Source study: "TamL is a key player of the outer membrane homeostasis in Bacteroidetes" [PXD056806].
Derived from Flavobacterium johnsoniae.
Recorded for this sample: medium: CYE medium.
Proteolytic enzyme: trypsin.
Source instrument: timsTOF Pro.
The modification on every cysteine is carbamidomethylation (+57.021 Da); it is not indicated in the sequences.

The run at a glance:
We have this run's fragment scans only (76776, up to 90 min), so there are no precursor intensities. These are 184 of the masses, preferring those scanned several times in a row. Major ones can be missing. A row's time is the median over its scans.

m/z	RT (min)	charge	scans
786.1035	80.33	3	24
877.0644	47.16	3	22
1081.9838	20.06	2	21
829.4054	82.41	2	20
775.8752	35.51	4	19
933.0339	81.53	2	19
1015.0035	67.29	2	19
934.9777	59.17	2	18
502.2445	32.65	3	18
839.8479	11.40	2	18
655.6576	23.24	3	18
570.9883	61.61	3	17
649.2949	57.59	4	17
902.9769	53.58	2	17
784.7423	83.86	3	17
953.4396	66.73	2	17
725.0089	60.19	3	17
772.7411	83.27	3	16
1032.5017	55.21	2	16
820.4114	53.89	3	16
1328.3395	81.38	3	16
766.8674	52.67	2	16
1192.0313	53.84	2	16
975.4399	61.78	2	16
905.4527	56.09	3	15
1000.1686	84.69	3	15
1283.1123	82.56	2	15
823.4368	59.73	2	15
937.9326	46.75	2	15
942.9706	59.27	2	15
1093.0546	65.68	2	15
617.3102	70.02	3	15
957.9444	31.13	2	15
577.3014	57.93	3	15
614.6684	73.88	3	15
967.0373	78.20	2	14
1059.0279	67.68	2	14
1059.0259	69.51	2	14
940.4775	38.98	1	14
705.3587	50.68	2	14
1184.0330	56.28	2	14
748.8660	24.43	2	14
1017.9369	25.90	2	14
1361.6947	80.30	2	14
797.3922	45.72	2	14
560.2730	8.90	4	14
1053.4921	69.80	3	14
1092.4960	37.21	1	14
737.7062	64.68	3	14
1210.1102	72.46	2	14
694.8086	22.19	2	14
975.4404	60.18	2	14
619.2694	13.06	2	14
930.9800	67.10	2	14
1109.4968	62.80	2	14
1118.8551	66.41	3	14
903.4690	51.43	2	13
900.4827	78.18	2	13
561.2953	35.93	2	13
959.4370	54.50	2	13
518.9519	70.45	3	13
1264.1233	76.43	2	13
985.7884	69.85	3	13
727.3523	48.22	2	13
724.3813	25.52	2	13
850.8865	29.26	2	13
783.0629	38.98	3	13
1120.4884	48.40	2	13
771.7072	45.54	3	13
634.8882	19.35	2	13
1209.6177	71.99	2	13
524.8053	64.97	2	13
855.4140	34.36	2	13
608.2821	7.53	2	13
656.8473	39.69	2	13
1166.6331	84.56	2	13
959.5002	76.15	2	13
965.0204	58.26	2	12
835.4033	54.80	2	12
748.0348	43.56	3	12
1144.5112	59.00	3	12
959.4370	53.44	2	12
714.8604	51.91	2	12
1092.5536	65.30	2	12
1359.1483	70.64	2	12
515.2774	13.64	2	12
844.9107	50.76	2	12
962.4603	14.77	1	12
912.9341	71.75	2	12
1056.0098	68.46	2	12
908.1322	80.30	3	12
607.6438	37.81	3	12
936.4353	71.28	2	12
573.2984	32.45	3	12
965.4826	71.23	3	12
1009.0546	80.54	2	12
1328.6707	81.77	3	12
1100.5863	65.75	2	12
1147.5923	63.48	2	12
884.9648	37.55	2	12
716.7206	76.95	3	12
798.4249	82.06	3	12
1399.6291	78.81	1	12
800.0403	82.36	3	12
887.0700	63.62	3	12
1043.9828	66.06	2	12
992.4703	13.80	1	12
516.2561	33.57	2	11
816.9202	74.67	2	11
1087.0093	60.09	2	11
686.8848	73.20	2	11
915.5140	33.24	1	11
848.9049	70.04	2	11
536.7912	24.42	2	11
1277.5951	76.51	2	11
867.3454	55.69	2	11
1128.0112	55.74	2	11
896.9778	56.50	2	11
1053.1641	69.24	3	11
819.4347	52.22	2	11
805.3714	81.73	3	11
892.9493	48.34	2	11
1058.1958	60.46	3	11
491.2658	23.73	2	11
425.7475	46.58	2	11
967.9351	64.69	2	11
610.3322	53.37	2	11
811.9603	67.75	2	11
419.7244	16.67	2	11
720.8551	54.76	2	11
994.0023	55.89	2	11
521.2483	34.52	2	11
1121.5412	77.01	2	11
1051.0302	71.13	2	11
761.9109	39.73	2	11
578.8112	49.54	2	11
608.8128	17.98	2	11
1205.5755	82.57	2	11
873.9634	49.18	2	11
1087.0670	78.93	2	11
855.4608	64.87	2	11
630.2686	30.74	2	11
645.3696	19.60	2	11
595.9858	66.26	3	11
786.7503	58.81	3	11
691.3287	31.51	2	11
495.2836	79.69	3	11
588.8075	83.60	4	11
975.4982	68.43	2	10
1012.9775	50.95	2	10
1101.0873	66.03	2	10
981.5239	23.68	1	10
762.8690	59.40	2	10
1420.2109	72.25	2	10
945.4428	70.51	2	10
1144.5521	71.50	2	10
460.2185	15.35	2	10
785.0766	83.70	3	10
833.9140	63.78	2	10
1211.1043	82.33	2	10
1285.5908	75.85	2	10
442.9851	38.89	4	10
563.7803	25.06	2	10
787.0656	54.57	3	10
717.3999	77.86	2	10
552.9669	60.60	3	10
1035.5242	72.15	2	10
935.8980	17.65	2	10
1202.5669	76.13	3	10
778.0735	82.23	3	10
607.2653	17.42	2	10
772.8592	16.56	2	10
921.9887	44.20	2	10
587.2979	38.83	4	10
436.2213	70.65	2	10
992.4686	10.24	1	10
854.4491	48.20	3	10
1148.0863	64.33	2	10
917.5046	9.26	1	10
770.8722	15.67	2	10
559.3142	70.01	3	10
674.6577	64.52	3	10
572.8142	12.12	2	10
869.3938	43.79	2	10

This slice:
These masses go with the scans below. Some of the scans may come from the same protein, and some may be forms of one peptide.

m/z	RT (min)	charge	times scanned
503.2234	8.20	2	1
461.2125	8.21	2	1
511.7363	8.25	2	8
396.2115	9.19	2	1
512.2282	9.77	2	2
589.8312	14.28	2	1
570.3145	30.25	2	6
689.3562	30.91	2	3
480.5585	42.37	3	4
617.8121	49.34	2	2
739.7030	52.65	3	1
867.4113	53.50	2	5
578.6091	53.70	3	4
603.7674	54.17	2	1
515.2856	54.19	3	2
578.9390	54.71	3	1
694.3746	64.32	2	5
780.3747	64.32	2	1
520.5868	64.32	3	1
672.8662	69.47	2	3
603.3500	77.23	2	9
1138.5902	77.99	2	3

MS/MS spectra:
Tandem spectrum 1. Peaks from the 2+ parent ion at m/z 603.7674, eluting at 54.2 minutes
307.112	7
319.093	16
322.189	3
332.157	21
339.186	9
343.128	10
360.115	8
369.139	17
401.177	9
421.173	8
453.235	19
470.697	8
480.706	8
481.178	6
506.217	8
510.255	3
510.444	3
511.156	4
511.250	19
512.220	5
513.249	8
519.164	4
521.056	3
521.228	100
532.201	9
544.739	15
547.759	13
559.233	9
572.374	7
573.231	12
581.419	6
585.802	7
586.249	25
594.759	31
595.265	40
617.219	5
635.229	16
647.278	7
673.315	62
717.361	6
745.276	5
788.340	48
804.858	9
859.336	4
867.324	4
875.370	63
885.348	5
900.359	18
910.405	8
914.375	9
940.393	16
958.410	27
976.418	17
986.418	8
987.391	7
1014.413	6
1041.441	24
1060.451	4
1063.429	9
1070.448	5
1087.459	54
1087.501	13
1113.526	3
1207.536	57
Ranked matches:
  FT(-h2o)TSDYGMFR: possible, 55%
  FTT(-h2o)SDYGMFR: unlikely, 35%
Positional isomers that this scan does not fully resolve.
Source protein: Outer membrane receptor proteins, mostly Fe transport (SAMN05444388_101690, A0A1M5H4G5)
Peak annotations, taking the likeliest candidate: 322.189 = y2; 332.157 = b3; 401.177 = b4-H2O; 453.235 = y3; 510.255 = y4; 521.228 = y9-H2O 2+; 594.759 = prec-H2O 2+; 595.265 = prec-H2O 2+ isotope; 673.315 = y5; 788.340 = y6; 867.324 = b8-H2O; 875.370 = y7; 885.348 = b8; 958.410 = y8-H2O; 976.418 = y8; 1014.413 = b9-H2O; 1041.441 = y9-H2O

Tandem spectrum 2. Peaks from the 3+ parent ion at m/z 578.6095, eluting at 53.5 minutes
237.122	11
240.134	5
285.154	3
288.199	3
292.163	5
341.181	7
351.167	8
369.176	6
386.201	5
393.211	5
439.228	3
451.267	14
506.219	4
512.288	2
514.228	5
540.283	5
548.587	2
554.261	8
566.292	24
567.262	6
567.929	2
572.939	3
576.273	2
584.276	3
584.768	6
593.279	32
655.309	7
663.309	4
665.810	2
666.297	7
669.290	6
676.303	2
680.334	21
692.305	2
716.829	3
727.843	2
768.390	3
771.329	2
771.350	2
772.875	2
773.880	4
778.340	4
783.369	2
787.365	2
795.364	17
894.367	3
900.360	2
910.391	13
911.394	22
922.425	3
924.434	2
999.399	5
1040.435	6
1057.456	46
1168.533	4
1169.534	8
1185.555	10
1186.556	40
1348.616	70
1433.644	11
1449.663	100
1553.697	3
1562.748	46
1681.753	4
Ranked matches:
  GNITYKFDDNDYLR: confident, 99%
Source protein: Outer membrane receptor proteins, mostly Fe transport (SAMN05444388_101690, A0A1M5H4G5)
Peak annotations: 285.154 = b3; 288.199 = y2; 292.163 = int YK; 369.176 = b4-NH3; 386.201 = b4; 393.211 = int TYK; 451.267 = y3; 540.283 = int TYKF; 554.261 = int YKFD; 566.292 = y4; 572.939 = prec-NH3 3+; 584.276 = y9-H2O 2+; 584.768 = b10 2+; 593.279 = y9 2+; 663.309 = y5-NH3; 665.810 = y10-H2O 2+; 666.297 = y10-NH3 2+; 680.334 = y5; 716.829 = y11-NH3 2+; 771.350 = b13-H2O 2+; 772.875 = y12-H2O 2+; 778.340 = y6-NH3; 795.364 = y6; 910.391 = y7; 922.425 = b8-NH3; 1040.435 = y8-NH3; 1057.456 = y8; 1168.533 = b10; 1185.555 = y9; 1348.616 = y10; 1449.663 = y11; 1562.748 = y12

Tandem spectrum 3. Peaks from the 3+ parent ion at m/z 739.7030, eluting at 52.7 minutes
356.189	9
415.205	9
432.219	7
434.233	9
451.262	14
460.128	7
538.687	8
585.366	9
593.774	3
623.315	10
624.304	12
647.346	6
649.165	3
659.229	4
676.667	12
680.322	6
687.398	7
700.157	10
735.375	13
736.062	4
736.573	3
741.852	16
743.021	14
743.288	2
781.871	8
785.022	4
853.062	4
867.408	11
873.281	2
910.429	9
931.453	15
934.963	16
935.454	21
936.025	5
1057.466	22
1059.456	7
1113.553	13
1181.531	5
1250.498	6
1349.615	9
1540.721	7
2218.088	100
Compared with scan 2, the neutral mass is about 483.28 Da heavier. Shared peaks include that scan's y3, y5 and y8.
Ranked matches:
  GGQIKGNITYKFDDNDYLR: probable, 90%
Source protein: Outer membrane receptor proteins, mostly Fe transport (SAMN05444388_101690, A0A1M5H4G5)
Peak annotations: 356.189 = b4; 434.233 = y3-NH3; 451.262 = y3; 680.322 = y5; 781.871 = y12 2+; 867.408 = y14 2+; 931.453 = y15 2+; 1057.466 = y8

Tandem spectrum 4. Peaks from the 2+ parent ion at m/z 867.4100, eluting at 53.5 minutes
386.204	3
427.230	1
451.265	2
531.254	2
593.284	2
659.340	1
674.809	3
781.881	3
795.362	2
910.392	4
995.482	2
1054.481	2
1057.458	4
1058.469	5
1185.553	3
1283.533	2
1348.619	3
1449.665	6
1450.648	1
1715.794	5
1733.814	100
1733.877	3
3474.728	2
Same neutral mass as scan 2, at another charge and at about the same time. Shared peaks include scan 2's y3, y6, y7, y8, y9, y9 2+, y10 and y11.
Ranked matches:
  GNITYKFDDNDYLR: confident, 99%
Source protein: Outer membrane receptor proteins, mostly Fe transport (SAMN05444388_101690, A0A1M5H4G5)
Peak annotations: 386.204 = b4; 451.265 = y3; 531.254 = b5-H2O; 593.284 = y9 2+; 659.340 = b6-H2O; 674.809 = y10 2+; 781.881 = y12 2+; 795.362 = y6; 910.392 = y7; 1054.481 = b9; 1057.458 = y8; 1058.469 = y8 isotope; 1185.553 = y9; 1283.533 = b11; 1348.619 = y10; 1449.665 = y11; 1733.814 = prec

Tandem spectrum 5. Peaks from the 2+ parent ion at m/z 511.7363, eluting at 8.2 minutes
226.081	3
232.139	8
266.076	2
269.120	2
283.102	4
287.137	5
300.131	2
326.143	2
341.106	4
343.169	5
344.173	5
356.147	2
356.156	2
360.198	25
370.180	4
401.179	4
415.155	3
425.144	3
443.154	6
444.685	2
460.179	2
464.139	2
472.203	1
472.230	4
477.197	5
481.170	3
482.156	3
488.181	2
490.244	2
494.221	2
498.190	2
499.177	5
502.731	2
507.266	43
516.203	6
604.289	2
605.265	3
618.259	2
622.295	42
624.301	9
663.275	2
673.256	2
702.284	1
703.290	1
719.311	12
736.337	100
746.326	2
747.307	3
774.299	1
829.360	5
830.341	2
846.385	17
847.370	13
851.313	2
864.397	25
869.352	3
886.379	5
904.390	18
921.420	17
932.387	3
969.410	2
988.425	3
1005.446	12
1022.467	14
Ranked matches:
  TGQNDFQGR: confident, 99%
Source protein: Outer membrane receptor proteins, mostly Fe transport (SAMN05444388_101690, A0A1M5H4G5)
Peak annotations: 232.139 = y2; 269.120 = b3-H2O; 287.137 = b3; 300.131 = int GQN; 343.169 = y3-NH3; 360.198 = y3; 401.179 = b4; 415.155 = int GQND; 490.244 = y4-NH3; 498.190 = b5-H2O; 499.177 = b5-NH3; 502.731 = prec-H2O 2+; 507.266 = y4; 516.203 = b5; 604.289 = y5-H2O; 605.265 = y5-NH3; 622.295 = y5; 663.275 = b6; 719.311 = y6-NH3; 736.337 = y6; 774.299 = b7-NH3; 830.341 = b8-H2O; 846.385 = y7-H2O; 847.370 = y7-NH3; 864.397 = y7; 904.390 = y8-NH3; 921.420 = y8; 1022.467 = prec

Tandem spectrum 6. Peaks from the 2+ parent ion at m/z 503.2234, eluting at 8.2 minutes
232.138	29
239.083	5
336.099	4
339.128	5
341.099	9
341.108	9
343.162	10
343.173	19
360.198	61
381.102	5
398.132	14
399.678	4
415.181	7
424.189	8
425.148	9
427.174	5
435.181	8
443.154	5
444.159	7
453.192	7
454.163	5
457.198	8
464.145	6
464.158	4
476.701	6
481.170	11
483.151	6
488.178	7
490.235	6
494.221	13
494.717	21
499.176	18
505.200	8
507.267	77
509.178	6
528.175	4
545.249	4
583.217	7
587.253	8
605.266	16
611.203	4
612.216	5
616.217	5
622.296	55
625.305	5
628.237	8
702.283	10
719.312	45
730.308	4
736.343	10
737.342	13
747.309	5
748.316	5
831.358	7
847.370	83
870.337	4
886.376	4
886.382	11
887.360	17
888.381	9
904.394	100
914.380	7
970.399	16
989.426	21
Against scan 5, this peptide measures about 17.03 Da lighter. Recurring here: scan 5's y2, y3, y4 and y5. Moved by the same mass: that scan's b5 to 499.176, y6 to 719.312, y7 to 847.370, y8 to 904.394.
Ranked matches:
  TGQN(-nh3)DFQGR: likely, 75%
Source protein: Outer membrane receptor proteins, mostly Fe transport (SAMN05444388_101690, A0A1M5H4G5), if the peptide is right
Peak annotations: 232.138 = y2; 341.108 = int QN(-nh3)D; 343.173 = y3-NH3; 360.198 = y3; 398.132 = int GQN(-nh3)D; 415.181 = y7-H2O 2+; 424.189 = y7 2+; 481.170 = b5-H2O; 488.178 = int QN(-nh3)DF; 490.235 = y4-NH3; 494.221 = prec-H2O 2+; 494.717 = prec-NH3 2+; 499.176 = b5; 507.267 = y4; 605.266 = y5-NH3; 622.296 = y5; 628.237 = b6-H2O; 702.283 = y6-NH3; 719.312 = y6; 847.370 = y7; 886.382 = y8-H2O; 887.360 = y8-NH3; 904.394 = y8

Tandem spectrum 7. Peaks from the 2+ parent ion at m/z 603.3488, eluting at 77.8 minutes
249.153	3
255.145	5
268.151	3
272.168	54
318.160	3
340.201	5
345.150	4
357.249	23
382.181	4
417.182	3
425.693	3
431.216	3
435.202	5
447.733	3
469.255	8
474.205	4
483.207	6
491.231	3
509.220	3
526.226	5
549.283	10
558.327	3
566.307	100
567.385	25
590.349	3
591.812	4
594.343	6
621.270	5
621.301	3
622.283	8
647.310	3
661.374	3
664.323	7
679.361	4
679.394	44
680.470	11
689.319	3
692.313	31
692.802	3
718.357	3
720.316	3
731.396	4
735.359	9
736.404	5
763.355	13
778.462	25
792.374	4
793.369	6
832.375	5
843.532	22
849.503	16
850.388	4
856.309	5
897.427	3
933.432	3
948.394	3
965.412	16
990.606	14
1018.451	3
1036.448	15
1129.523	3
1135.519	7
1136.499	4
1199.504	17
Ranked matches:
  NTFYLPIPLK: confident, 99%
Source protein: Outer membrane receptor proteins, mostly Fe transport (SAMN05444388_101690, A0A1M5H4G5)
Peak annotations: 357.249 = y3; 526.226 = b4; 567.385 = y5; 594.343 = prec-H2O 2+; 621.301 = b5-H2O; 622.283 = b5-NH3; 680.470 = y6; 718.357 = b6-H2O; 843.532 = y7; 990.606 = y8

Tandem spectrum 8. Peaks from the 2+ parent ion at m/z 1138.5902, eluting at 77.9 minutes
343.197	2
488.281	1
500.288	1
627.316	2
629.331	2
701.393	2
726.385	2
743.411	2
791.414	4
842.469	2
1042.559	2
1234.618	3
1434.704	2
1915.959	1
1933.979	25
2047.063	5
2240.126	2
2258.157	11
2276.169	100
Ranked matches:
  QTIPGFVVEASGGEIGNNLFAR: probable, 90%
Source protein: Outer membrane receptor proteins, mostly Fe transport (SAMN05444388_101690, A0A1M5H4G5)
Peak annotations: 343.197 = b3; 500.288 = int PGFVV; 627.316 = b6-NH3; 629.331 = int PGFVVE; 726.385 = b7-NH3; 743.411 = b7; 791.414 = y7; 842.469 = b8; 1042.559 = b10; 1234.618 = y12; 1434.704 = y14; 1915.959 = y19-H2O; 1933.979 = y19; 2047.063 = y20; 2276.169 = prec

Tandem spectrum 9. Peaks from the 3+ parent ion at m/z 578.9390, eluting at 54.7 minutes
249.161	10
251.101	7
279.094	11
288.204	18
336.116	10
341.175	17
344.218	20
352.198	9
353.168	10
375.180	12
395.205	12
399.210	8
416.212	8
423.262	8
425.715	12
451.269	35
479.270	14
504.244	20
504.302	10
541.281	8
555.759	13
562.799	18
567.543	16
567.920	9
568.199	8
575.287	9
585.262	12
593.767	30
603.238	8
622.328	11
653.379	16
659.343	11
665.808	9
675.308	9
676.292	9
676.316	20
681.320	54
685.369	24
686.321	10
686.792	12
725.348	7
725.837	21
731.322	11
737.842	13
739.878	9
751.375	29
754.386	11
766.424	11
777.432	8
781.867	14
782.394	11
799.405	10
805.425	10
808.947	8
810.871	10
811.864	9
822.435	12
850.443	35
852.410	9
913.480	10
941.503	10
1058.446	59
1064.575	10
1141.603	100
Compared with scan 2, this peptide measures about 0.99 Da heavier. Recurring here: scan 2's y2 and y3. Moved by the same mass, divided by the ion's charge: scan 2's b10 2+ to 585.262, y5 to 681.320, y8 to 1058.446, y9 2+ to 593.767.
Ranked matches:
  GNITYKFDDN(deam)DYLR: confident, 98%
Source protein: Outer membrane receptor proteins, mostly Fe transport (SAMN05444388_101690, A0A1M5H4G5)
Peak annotations: 288.204 = y2; 451.269 = y3; 585.262 = b10 2+; 593.767 = y9 2+; 675.308 = y10 2+; 681.320 = y5; 725.837 = y11 2+; 1058.446 = y8

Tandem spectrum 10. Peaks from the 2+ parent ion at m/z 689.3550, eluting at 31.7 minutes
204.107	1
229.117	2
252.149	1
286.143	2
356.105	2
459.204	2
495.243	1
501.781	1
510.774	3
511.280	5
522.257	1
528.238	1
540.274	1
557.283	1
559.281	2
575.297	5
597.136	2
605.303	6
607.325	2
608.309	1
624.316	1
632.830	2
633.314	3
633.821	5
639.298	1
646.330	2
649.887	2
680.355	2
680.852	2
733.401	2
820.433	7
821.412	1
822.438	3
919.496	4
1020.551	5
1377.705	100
Ranked matches:
  LDETVSKMEAVR: confident, 99%
Source protein: Outer membrane receptor proteins, mostly Fe transport (SAMN05444388_101690, A0A1M5H4G5)
Peak annotations: 229.117 = b2; 459.204 = b4; 501.781 = y9-H2O 2+; 510.774 = y9 2+; 540.274 = b5-H2O; 575.297 = y10 2+; 605.303 = y5; 680.355 = prec-H2O 2+; 680.852 = prec-NH3 2+; 733.401 = y6; 820.433 = y7; 919.496 = y8; 1020.551 = y9; 1377.705 = prec

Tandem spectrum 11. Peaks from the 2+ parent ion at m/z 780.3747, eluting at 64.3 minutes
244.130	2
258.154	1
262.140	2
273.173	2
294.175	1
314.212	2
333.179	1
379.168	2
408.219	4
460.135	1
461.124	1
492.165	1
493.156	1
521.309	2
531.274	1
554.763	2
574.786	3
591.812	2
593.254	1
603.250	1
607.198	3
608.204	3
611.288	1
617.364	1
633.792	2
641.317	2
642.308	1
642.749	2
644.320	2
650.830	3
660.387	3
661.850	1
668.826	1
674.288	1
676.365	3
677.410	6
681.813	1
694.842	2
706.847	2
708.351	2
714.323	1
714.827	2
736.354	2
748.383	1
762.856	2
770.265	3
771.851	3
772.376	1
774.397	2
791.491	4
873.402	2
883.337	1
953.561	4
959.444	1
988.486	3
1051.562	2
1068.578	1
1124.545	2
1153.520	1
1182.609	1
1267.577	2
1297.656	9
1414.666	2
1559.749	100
Ranked matches:
  FDDNDYLRINFK: confident, 99%
Source protein: Outer membrane receptor proteins, mostly Fe transport (SAMN05444388_101690, A0A1M5H4G5)
Peak annotations: 294.175 = y2; 408.219 = y3; 492.165 = b4; 521.309 = y4; 591.812 = y9 2+; 607.198 = b5; 633.792 = b10 2+; 660.387 = y5-NH3; 677.410 = y5; 706.847 = y11 2+; 770.265 = b6; 771.851 = prec-NH3 2+; 883.337 = b7; 953.561 = y7; 1051.562 = y8-NH3; 1068.578 = y8; 1182.609 = y9; 1297.656 = y10; 1559.749 = prec

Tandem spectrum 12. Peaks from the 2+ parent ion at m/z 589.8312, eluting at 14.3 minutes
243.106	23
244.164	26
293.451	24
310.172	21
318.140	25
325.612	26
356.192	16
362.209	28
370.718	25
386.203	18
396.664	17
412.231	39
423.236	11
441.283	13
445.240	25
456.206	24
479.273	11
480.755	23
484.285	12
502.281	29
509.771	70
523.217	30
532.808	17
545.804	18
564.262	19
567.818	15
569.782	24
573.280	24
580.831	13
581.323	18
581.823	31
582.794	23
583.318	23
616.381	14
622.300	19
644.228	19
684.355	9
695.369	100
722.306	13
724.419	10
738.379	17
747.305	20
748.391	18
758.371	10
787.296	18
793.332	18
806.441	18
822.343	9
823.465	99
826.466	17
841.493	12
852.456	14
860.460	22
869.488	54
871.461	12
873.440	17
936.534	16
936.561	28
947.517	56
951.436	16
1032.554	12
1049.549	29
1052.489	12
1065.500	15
Ranked matches:
  GGQIKGNITYK: confident, 99%
Source protein: Outer membrane receptor proteins, mostly Fe transport (SAMN05444388_101690, A0A1M5H4G5)
Peak annotations: 243.106 = b3; 310.172 = y2; 356.192 = b4; 386.203 = int GNIT; 412.231 = y7 2+; 484.285 = b5; 532.808 = y9 2+; 580.831 = prec-H2O 2+; 581.323 = prec-NH3 2+; 695.369 = y6; 806.441 = y7-NH3; 823.465 = y7; 852.456 = b9-NH3; 869.488 = b9; 936.561 = y8; 1032.554 = b10

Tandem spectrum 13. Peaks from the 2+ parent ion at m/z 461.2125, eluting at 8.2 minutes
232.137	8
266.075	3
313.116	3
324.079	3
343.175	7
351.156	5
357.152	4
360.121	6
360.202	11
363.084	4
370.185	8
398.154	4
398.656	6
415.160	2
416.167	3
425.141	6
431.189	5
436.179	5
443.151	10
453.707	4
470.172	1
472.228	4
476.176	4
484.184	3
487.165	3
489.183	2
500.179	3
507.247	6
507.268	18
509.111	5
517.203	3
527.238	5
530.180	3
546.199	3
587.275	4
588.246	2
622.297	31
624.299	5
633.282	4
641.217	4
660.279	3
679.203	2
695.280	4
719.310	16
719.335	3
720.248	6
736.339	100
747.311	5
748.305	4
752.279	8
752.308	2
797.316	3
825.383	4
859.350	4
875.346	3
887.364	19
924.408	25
Compared with scan 5, the neutral mass is about 101.05 Da lighter. Shared peaks include scan 5's y2, y3, y4, y5 and y6. Moved by the same mass: scan 5's b5 to 415.160 (b4 here).
Ranked matches:
  GQNDFQGR: confident, 99%
Source protein: Outer membrane receptor proteins, mostly Fe transport (SAMN05444388_101690, A0A1M5H4G5)
Peak annotations: 232.137 = y2; 343.175 = y3-NH3; 360.202 = y3; 415.160 = b4; 507.268 = y4; 622.297 = y5; 719.310 = y6-NH3; 736.339 = y6; 747.311 = b7

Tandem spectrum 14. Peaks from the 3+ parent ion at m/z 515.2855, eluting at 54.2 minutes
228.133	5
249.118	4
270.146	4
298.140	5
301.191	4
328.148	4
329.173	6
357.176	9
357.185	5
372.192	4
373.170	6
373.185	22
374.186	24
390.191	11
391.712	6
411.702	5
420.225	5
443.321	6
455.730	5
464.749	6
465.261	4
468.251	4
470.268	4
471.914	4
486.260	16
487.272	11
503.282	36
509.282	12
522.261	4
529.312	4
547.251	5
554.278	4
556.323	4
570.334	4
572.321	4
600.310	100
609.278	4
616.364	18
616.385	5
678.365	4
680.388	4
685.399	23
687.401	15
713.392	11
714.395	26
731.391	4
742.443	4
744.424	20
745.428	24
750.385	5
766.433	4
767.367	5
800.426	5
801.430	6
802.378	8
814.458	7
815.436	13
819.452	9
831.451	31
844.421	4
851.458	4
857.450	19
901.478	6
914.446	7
Ranked matches:
  RTDLNLSGALIQDK: confident, 99%
Source protein: Outer membrane receptor proteins, mostly Fe transport (SAMN05444388_101690, A0A1M5H4G5)
Peak annotations: 228.133 = int LN; 357.176 = int IQD; 372.192 = y3-H2O; 373.170 = y3-NH3; 373.185 = b3; 390.191 = y3; 391.712 = b7-H2O 2+; 420.225 = b8-H2O 2+; 464.749 = b9 2+; 468.251 = b4-H2O; 486.260 = b4; 503.282 = y4; 509.282 = prec-H2O 3+; 600.310 = b5; 616.364 = y5; 685.399 = a6; 687.401 = y6; 713.392 = b6; 744.424 = y7; 800.426 = b7; 831.451 = y8; 857.450 = b8

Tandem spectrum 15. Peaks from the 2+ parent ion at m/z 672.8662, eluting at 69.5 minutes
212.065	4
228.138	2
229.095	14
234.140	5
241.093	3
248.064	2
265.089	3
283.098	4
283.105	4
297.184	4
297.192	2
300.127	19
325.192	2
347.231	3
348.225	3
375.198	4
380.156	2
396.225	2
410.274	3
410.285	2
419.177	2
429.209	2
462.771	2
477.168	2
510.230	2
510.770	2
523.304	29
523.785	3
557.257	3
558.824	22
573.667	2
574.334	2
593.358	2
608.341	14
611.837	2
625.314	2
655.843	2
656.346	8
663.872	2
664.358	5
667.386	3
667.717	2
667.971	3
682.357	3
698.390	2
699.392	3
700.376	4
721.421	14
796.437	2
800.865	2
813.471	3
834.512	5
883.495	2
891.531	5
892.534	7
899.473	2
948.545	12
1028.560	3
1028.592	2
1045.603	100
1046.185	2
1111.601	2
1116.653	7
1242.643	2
Ranked matches:
  NNAPGGIINFISK: confident, 99%
Source protein: Outer membrane receptor proteins, mostly Fe transport (SAMN05444388_101690, A0A1M5H4G5)
Peak annotations: 212.065 = b2-NH3; 229.095 = b2; 283.105 = b3-NH3; 300.127 = b3; 347.231 = y3; 380.156 = b4-NH3; 523.304 = y10 2+; 558.824 = y11 2+; 608.341 = y5; 663.872 = prec-H2O 2+; 664.358 = prec-NH3 2+; 721.421 = y6; 834.512 = y7; 891.531 = y8; 948.545 = y9; 1028.592 = y10-NH3; 1045.603 = y10; 1111.601 = b11; 1116.653 = y11

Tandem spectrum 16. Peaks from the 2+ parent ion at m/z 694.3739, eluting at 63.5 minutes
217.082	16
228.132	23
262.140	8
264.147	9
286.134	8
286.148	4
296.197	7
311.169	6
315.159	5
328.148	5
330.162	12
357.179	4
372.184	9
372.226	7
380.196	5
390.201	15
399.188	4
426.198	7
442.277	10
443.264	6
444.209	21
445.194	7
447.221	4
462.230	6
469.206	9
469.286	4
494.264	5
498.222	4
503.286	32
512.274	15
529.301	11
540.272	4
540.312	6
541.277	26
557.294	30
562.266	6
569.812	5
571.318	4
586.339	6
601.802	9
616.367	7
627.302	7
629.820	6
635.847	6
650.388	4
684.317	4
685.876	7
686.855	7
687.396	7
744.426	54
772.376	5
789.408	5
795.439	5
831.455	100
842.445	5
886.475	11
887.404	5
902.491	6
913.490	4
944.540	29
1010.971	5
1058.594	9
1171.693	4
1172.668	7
Relative to scan 14, this peptide measures about 156.10 Da lighter. The peaks in common include that scan's y3, y4, y5, y6, y7 and y8. Shifted by that mass: scan 14's b3 to 217.082 (b2 here), b4 to 330.162 (b3 here), b5 to 444.209 (b4 here), b6 to 557.294 (b5 here).
Ranked matches:
  TDLNLSGALIQDK: confident, 99%
Source protein: Outer membrane receptor proteins, mostly Fe transport (SAMN05444388_101690, A0A1M5H4G5)
Peak annotations: 217.082 = b2; 228.132 = int LN; 262.140 = y2; 330.162 = b3; 357.179 = int IQD; 372.184 = y3-H2O; 390.201 = y3; 426.198 = b4-H2O; 444.209 = b4; 503.286 = y4; 529.301 = a5; 540.272 = b5-NH3; 557.294 = b5; 586.339 = y11 2+; 616.367 = y5; 627.302 = b6-NH3; 684.317 = b7-NH3; 687.396 = y6; 744.426 = y7; 772.376 = b8; 831.455 = y8; 944.540 = y9; 1058.594 = y10

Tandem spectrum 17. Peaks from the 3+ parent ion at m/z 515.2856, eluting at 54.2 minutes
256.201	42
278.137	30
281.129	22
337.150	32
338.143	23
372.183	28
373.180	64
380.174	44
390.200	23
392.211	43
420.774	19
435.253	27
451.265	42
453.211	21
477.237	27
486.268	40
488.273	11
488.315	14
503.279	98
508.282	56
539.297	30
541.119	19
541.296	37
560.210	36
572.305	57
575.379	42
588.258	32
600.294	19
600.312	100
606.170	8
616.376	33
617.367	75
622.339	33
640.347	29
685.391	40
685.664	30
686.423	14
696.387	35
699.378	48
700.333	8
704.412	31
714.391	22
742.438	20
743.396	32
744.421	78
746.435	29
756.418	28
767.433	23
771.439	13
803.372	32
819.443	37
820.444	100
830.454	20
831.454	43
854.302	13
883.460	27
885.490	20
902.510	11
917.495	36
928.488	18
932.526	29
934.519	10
Same precursor as scan 14 and at about the same time. Recurring here: scan 14's b3, b4, b5, y3, y4, y5, y7 and y8.
Ranked matches:
  RTDLNLSGALIQDK: confident, 99%
Source protein: Outer membrane receptor proteins, mostly Fe transport (SAMN05444388_101690, A0A1M5H4G5)
Peak annotations: 372.183 = y3-H2O; 373.180 = b3; 390.200 = y3; 392.211 = b7-NH3 2+; 486.268 = b4; 503.279 = y4; 600.312 = b5; 616.376 = y5; 699.378 = b13 2+; 744.421 = y7; 831.454 = y8; 928.488 = b9

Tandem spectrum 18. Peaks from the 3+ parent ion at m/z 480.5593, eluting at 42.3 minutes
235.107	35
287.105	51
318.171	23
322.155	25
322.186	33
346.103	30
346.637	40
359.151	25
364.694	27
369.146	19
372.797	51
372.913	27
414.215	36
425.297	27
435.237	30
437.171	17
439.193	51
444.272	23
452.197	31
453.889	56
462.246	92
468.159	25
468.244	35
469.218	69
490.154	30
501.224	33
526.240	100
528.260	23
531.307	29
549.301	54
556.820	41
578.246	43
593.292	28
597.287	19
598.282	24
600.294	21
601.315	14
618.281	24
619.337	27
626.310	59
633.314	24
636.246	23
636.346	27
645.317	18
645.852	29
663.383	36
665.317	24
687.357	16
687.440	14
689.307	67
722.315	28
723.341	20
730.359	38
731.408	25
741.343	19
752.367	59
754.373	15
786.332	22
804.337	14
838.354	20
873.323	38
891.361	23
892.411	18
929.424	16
Ranked matches:
  AKFTTSDYGM(ox)FR: confident, 99%
Source protein: Outer membrane receptor proteins, mostly Fe transport (SAMN05444388_101690, A0A1M5H4G5)
Peak annotations: 322.186 = y2; 452.197 = y3-NH3; 462.246 = y4-CH4SO; 469.218 = y3; 526.240 = y4; 549.301 = b5; 636.346 = b6; 689.307 = y5; 786.332 = y6-H2O; 804.337 = y6; 891.361 = y7

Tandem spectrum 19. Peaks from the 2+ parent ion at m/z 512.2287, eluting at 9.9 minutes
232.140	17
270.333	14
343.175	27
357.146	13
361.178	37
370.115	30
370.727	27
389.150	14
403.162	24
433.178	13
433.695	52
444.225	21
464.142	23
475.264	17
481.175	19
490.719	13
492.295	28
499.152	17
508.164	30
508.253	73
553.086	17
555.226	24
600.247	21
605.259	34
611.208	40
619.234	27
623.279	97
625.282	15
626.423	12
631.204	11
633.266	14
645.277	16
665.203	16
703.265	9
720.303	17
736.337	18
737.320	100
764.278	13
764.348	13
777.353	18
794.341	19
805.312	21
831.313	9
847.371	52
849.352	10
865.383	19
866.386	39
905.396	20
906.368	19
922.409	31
Against scan 5, the neutral mass is about 0.98 Da heavier. Recurring here: that scan's y2. Shifted by that mass: scan 5's y3 to 361.178, y4 to 508.253, y5 to 623.279, y6 to 737.320, y7 to 865.383.
Ranked matches:
  TGQNDFQ(deam)GR: confident, 98%
Source protein: Outer membrane receptor proteins, mostly Fe transport (SAMN05444388_101690, A0A1M5H4G5)
Peak annotations: 232.140 = y2; 343.175 = y3-H2O; 361.178 = y3; 508.253 = y4; 605.259 = y5-H2O; 623.279 = y5; 720.303 = y6-NH3; 737.320 = y6; 831.313 = b8-H2O; 847.371 = y7-H2O; 849.352 = b8; 865.383 = y7; 922.409 = y8

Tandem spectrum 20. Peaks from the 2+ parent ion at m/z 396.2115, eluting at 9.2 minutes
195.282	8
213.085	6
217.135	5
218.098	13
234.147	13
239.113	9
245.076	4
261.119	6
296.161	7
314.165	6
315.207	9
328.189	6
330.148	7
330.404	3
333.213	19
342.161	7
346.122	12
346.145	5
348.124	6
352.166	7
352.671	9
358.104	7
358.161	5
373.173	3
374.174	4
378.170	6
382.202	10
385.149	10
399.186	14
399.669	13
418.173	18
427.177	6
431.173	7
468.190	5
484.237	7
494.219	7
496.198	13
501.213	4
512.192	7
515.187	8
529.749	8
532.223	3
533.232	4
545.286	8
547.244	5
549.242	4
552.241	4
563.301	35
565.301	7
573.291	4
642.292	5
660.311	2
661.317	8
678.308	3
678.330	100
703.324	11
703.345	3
Ranked matches:
  LDETVSK: probable, 95%
Source protein: Outer membrane receptor proteins, mostly Fe transport (SAMN05444388_101690, A0A1M5H4G5)
Peak annotations: 234.147 = y2; 333.213 = y3; 346.122 = int DET; 358.161 = b3; 563.301 = y5; 678.330 = y6

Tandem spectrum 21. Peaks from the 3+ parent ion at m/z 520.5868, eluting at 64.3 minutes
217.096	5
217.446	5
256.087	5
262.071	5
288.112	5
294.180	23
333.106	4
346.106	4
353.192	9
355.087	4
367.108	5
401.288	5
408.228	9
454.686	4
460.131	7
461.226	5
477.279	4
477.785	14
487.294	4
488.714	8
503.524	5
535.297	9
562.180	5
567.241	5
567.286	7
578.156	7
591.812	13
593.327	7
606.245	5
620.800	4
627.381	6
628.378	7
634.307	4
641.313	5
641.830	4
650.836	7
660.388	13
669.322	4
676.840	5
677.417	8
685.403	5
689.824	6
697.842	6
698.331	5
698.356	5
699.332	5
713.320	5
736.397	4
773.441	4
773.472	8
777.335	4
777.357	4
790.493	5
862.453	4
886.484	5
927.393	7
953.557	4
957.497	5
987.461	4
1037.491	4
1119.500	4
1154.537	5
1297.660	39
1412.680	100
The same neutral mass as scan 11, in a different charge state and at about the same time. The peaks in common include that scan's y2, y3, y5, y7, y9 2+ and y10.
Ranked matches:
  FDDNDYLRINFK: confident, 99%
Source protein: Outer membrane receptor proteins, mostly Fe transport (SAMN05444388_101690, A0A1M5H4G5)
Peak annotations: 294.180 = y2; 408.228 = y3; 460.131 = int DDND; 477.279 = y7 2+; 591.812 = y9 2+; 660.388 = y5-NH3; 677.417 = y5; 697.842 = y11-H2O 2+; 698.331 = b11-H2O 2+; 773.472 = y6-NH3; 790.493 = y6; 953.557 = y7; 1297.660 = y10; 1412.680 = y11

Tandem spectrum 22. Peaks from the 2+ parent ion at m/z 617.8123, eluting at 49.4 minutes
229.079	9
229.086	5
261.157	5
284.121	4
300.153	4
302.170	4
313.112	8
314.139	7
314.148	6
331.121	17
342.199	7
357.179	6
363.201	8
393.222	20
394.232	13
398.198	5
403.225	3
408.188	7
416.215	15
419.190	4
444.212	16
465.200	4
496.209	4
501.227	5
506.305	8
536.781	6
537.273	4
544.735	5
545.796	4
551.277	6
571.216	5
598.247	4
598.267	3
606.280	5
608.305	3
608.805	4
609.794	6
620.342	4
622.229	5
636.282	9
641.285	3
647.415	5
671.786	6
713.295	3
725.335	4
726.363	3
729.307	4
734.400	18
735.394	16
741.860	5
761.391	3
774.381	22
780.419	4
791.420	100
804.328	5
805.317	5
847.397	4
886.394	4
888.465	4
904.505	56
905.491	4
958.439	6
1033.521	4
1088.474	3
Ranked matches:
  SGGEIGNNLFAR: confident, 99%
Source protein: Outer membrane receptor proteins, mostly Fe transport (SAMN05444388_101690, A0A1M5H4G5)
Peak annotations: 261.157 = int LF; 300.153 = int GEI; 313.112 = b4-H2O; 331.121 = b4; 393.222 = y3; 444.212 = b5; 501.227 = b6; 506.305 = y4; 536.781 = y10-H2O 2+; 537.273 = y10-NH3 2+; 545.796 = y10 2+; 598.247 = b7-NH3; 608.805 = prec-H2O 2+; 620.342 = y5; 729.307 = b8; 734.400 = y6; 774.381 = y7-NH3; 791.420 = y7; 904.505 = y8; 1033.521 = y9

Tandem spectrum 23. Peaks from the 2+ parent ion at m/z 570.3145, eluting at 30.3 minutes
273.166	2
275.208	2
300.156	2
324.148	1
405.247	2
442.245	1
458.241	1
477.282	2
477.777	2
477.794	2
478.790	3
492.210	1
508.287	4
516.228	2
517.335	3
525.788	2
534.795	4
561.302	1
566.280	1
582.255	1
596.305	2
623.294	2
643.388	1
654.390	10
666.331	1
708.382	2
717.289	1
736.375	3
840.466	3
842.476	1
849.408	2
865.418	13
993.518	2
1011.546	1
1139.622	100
Ranked matches:
  ADLWHIEKK: confident, 99%
Source protein: Outer membrane receptor proteins, mostly Fe transport (SAMN05444388_101690, A0A1M5H4G5)
Peak annotations: 275.208 = y2; 300.156 = b3; 477.282 = y7 2+; 508.287 = int HIEK; 517.335 = y4; 525.788 = y8-H2O 2+; 534.795 = y8 2+; 561.302 = prec-H2O 2+; 623.294 = b5; 654.390 = y5; 708.382 = a6; 736.375 = b6; 840.466 = y6; 865.418 = b7; 993.518 = b8; 1139.622 = prec

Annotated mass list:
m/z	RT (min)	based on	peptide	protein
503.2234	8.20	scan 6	TGQN(-nh3)DFQGR (uncertain)	Outer membrane receptor proteins, mostly Fe transport (A0A1M5H4G5), if the peptide is right
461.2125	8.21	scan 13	GQNDFQGR	Outer membrane receptor proteins, mostly Fe transport (A0A1M5H4G5)
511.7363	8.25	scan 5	TGQNDFQGR	Outer membrane receptor proteins, mostly Fe transport (A0A1M5H4G5)
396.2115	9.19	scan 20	LDETVSK	Outer membrane receptor proteins, mostly Fe transport (A0A1M5H4G5)
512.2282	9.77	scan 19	TGQNDFQ(deam)GR	Outer membrane receptor proteins, mostly Fe transport (A0A1M5H4G5)
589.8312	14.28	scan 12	GGQIKGNITYK	Outer membrane receptor proteins, mostly Fe transport (A0A1M5H4G5)
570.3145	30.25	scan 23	ADLWHIEKK	Outer membrane receptor proteins, mostly Fe transport (A0A1M5H4G5)
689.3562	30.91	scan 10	LDETVSKMEAVR	Outer membrane receptor proteins, mostly Fe transport (A0A1M5H4G5)
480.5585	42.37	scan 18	AKFTTSDYGM(ox)FR	Outer membrane receptor proteins, mostly Fe transport (A0A1M5H4G5)
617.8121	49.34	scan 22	SGGEIGNNLFAR	Outer membrane receptor proteins, mostly Fe transport (A0A1M5H4G5)
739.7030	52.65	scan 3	GGQIKGNITYKFDDNDYLR	Outer membrane receptor proteins, mostly Fe transport (A0A1M5H4G5)
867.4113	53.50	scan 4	GNITYKFDDNDYLR	Outer membrane receptor proteins, mostly Fe transport (A0A1M5H4G5)
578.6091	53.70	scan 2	GNITYKFDDNDYLR	Outer membrane receptor proteins, mostly Fe transport (A0A1M5H4G5)
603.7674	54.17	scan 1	FT(-h2o)TSDYGMFR (site uncertain)	Outer membrane receptor proteins, mostly Fe transport (A0A1M5H4G5)
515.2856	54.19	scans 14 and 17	RTDLNLSGALIQDK	Outer membrane receptor proteins, mostly Fe transport (A0A1M5H4G5)
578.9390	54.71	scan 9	GNITYKFDDN(deam)DYLR	Outer membrane receptor proteins, mostly Fe transport (A0A1M5H4G5)
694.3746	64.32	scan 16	TDLNLSGALIQDK	Outer membrane receptor proteins, mostly Fe transport (A0A1M5H4G5)
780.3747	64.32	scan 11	FDDNDYLRINFK	Outer membrane receptor proteins, mostly Fe transport (A0A1M5H4G5)
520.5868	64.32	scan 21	FDDNDYLRINFK	Outer membrane receptor proteins, mostly Fe transport (A0A1M5H4G5)
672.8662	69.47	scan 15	NNAPGGIINFISK	Outer membrane receptor proteins, mostly Fe transport (A0A1M5H4G5)
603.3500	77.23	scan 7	NTFYLPIPLK	Outer membrane receptor proteins, mostly Fe transport (A0A1M5H4G5)
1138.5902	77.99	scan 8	QTIPGFVVEASGGEIGNNLFAR	Outer membrane receptor proteins, mostly Fe transport (A0A1M5H4G5)

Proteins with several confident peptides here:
- Scans 1, 2, 3, 4, 5, 7, 8, 9, 10, 11, 12, 13, 14, 15, 16, 17, 18, 19, 20, 21, 22 and 23: 17 peptides of Outer membrane receptor proteins, mostly Fe transport (SAMN05444388_101690, A0A1M5H4G5). These scans cover residues 155-176, 213-224, 233-279, 304-326, 332-341 and 467-475 of its 879 residues. Scan 6 may belong here too.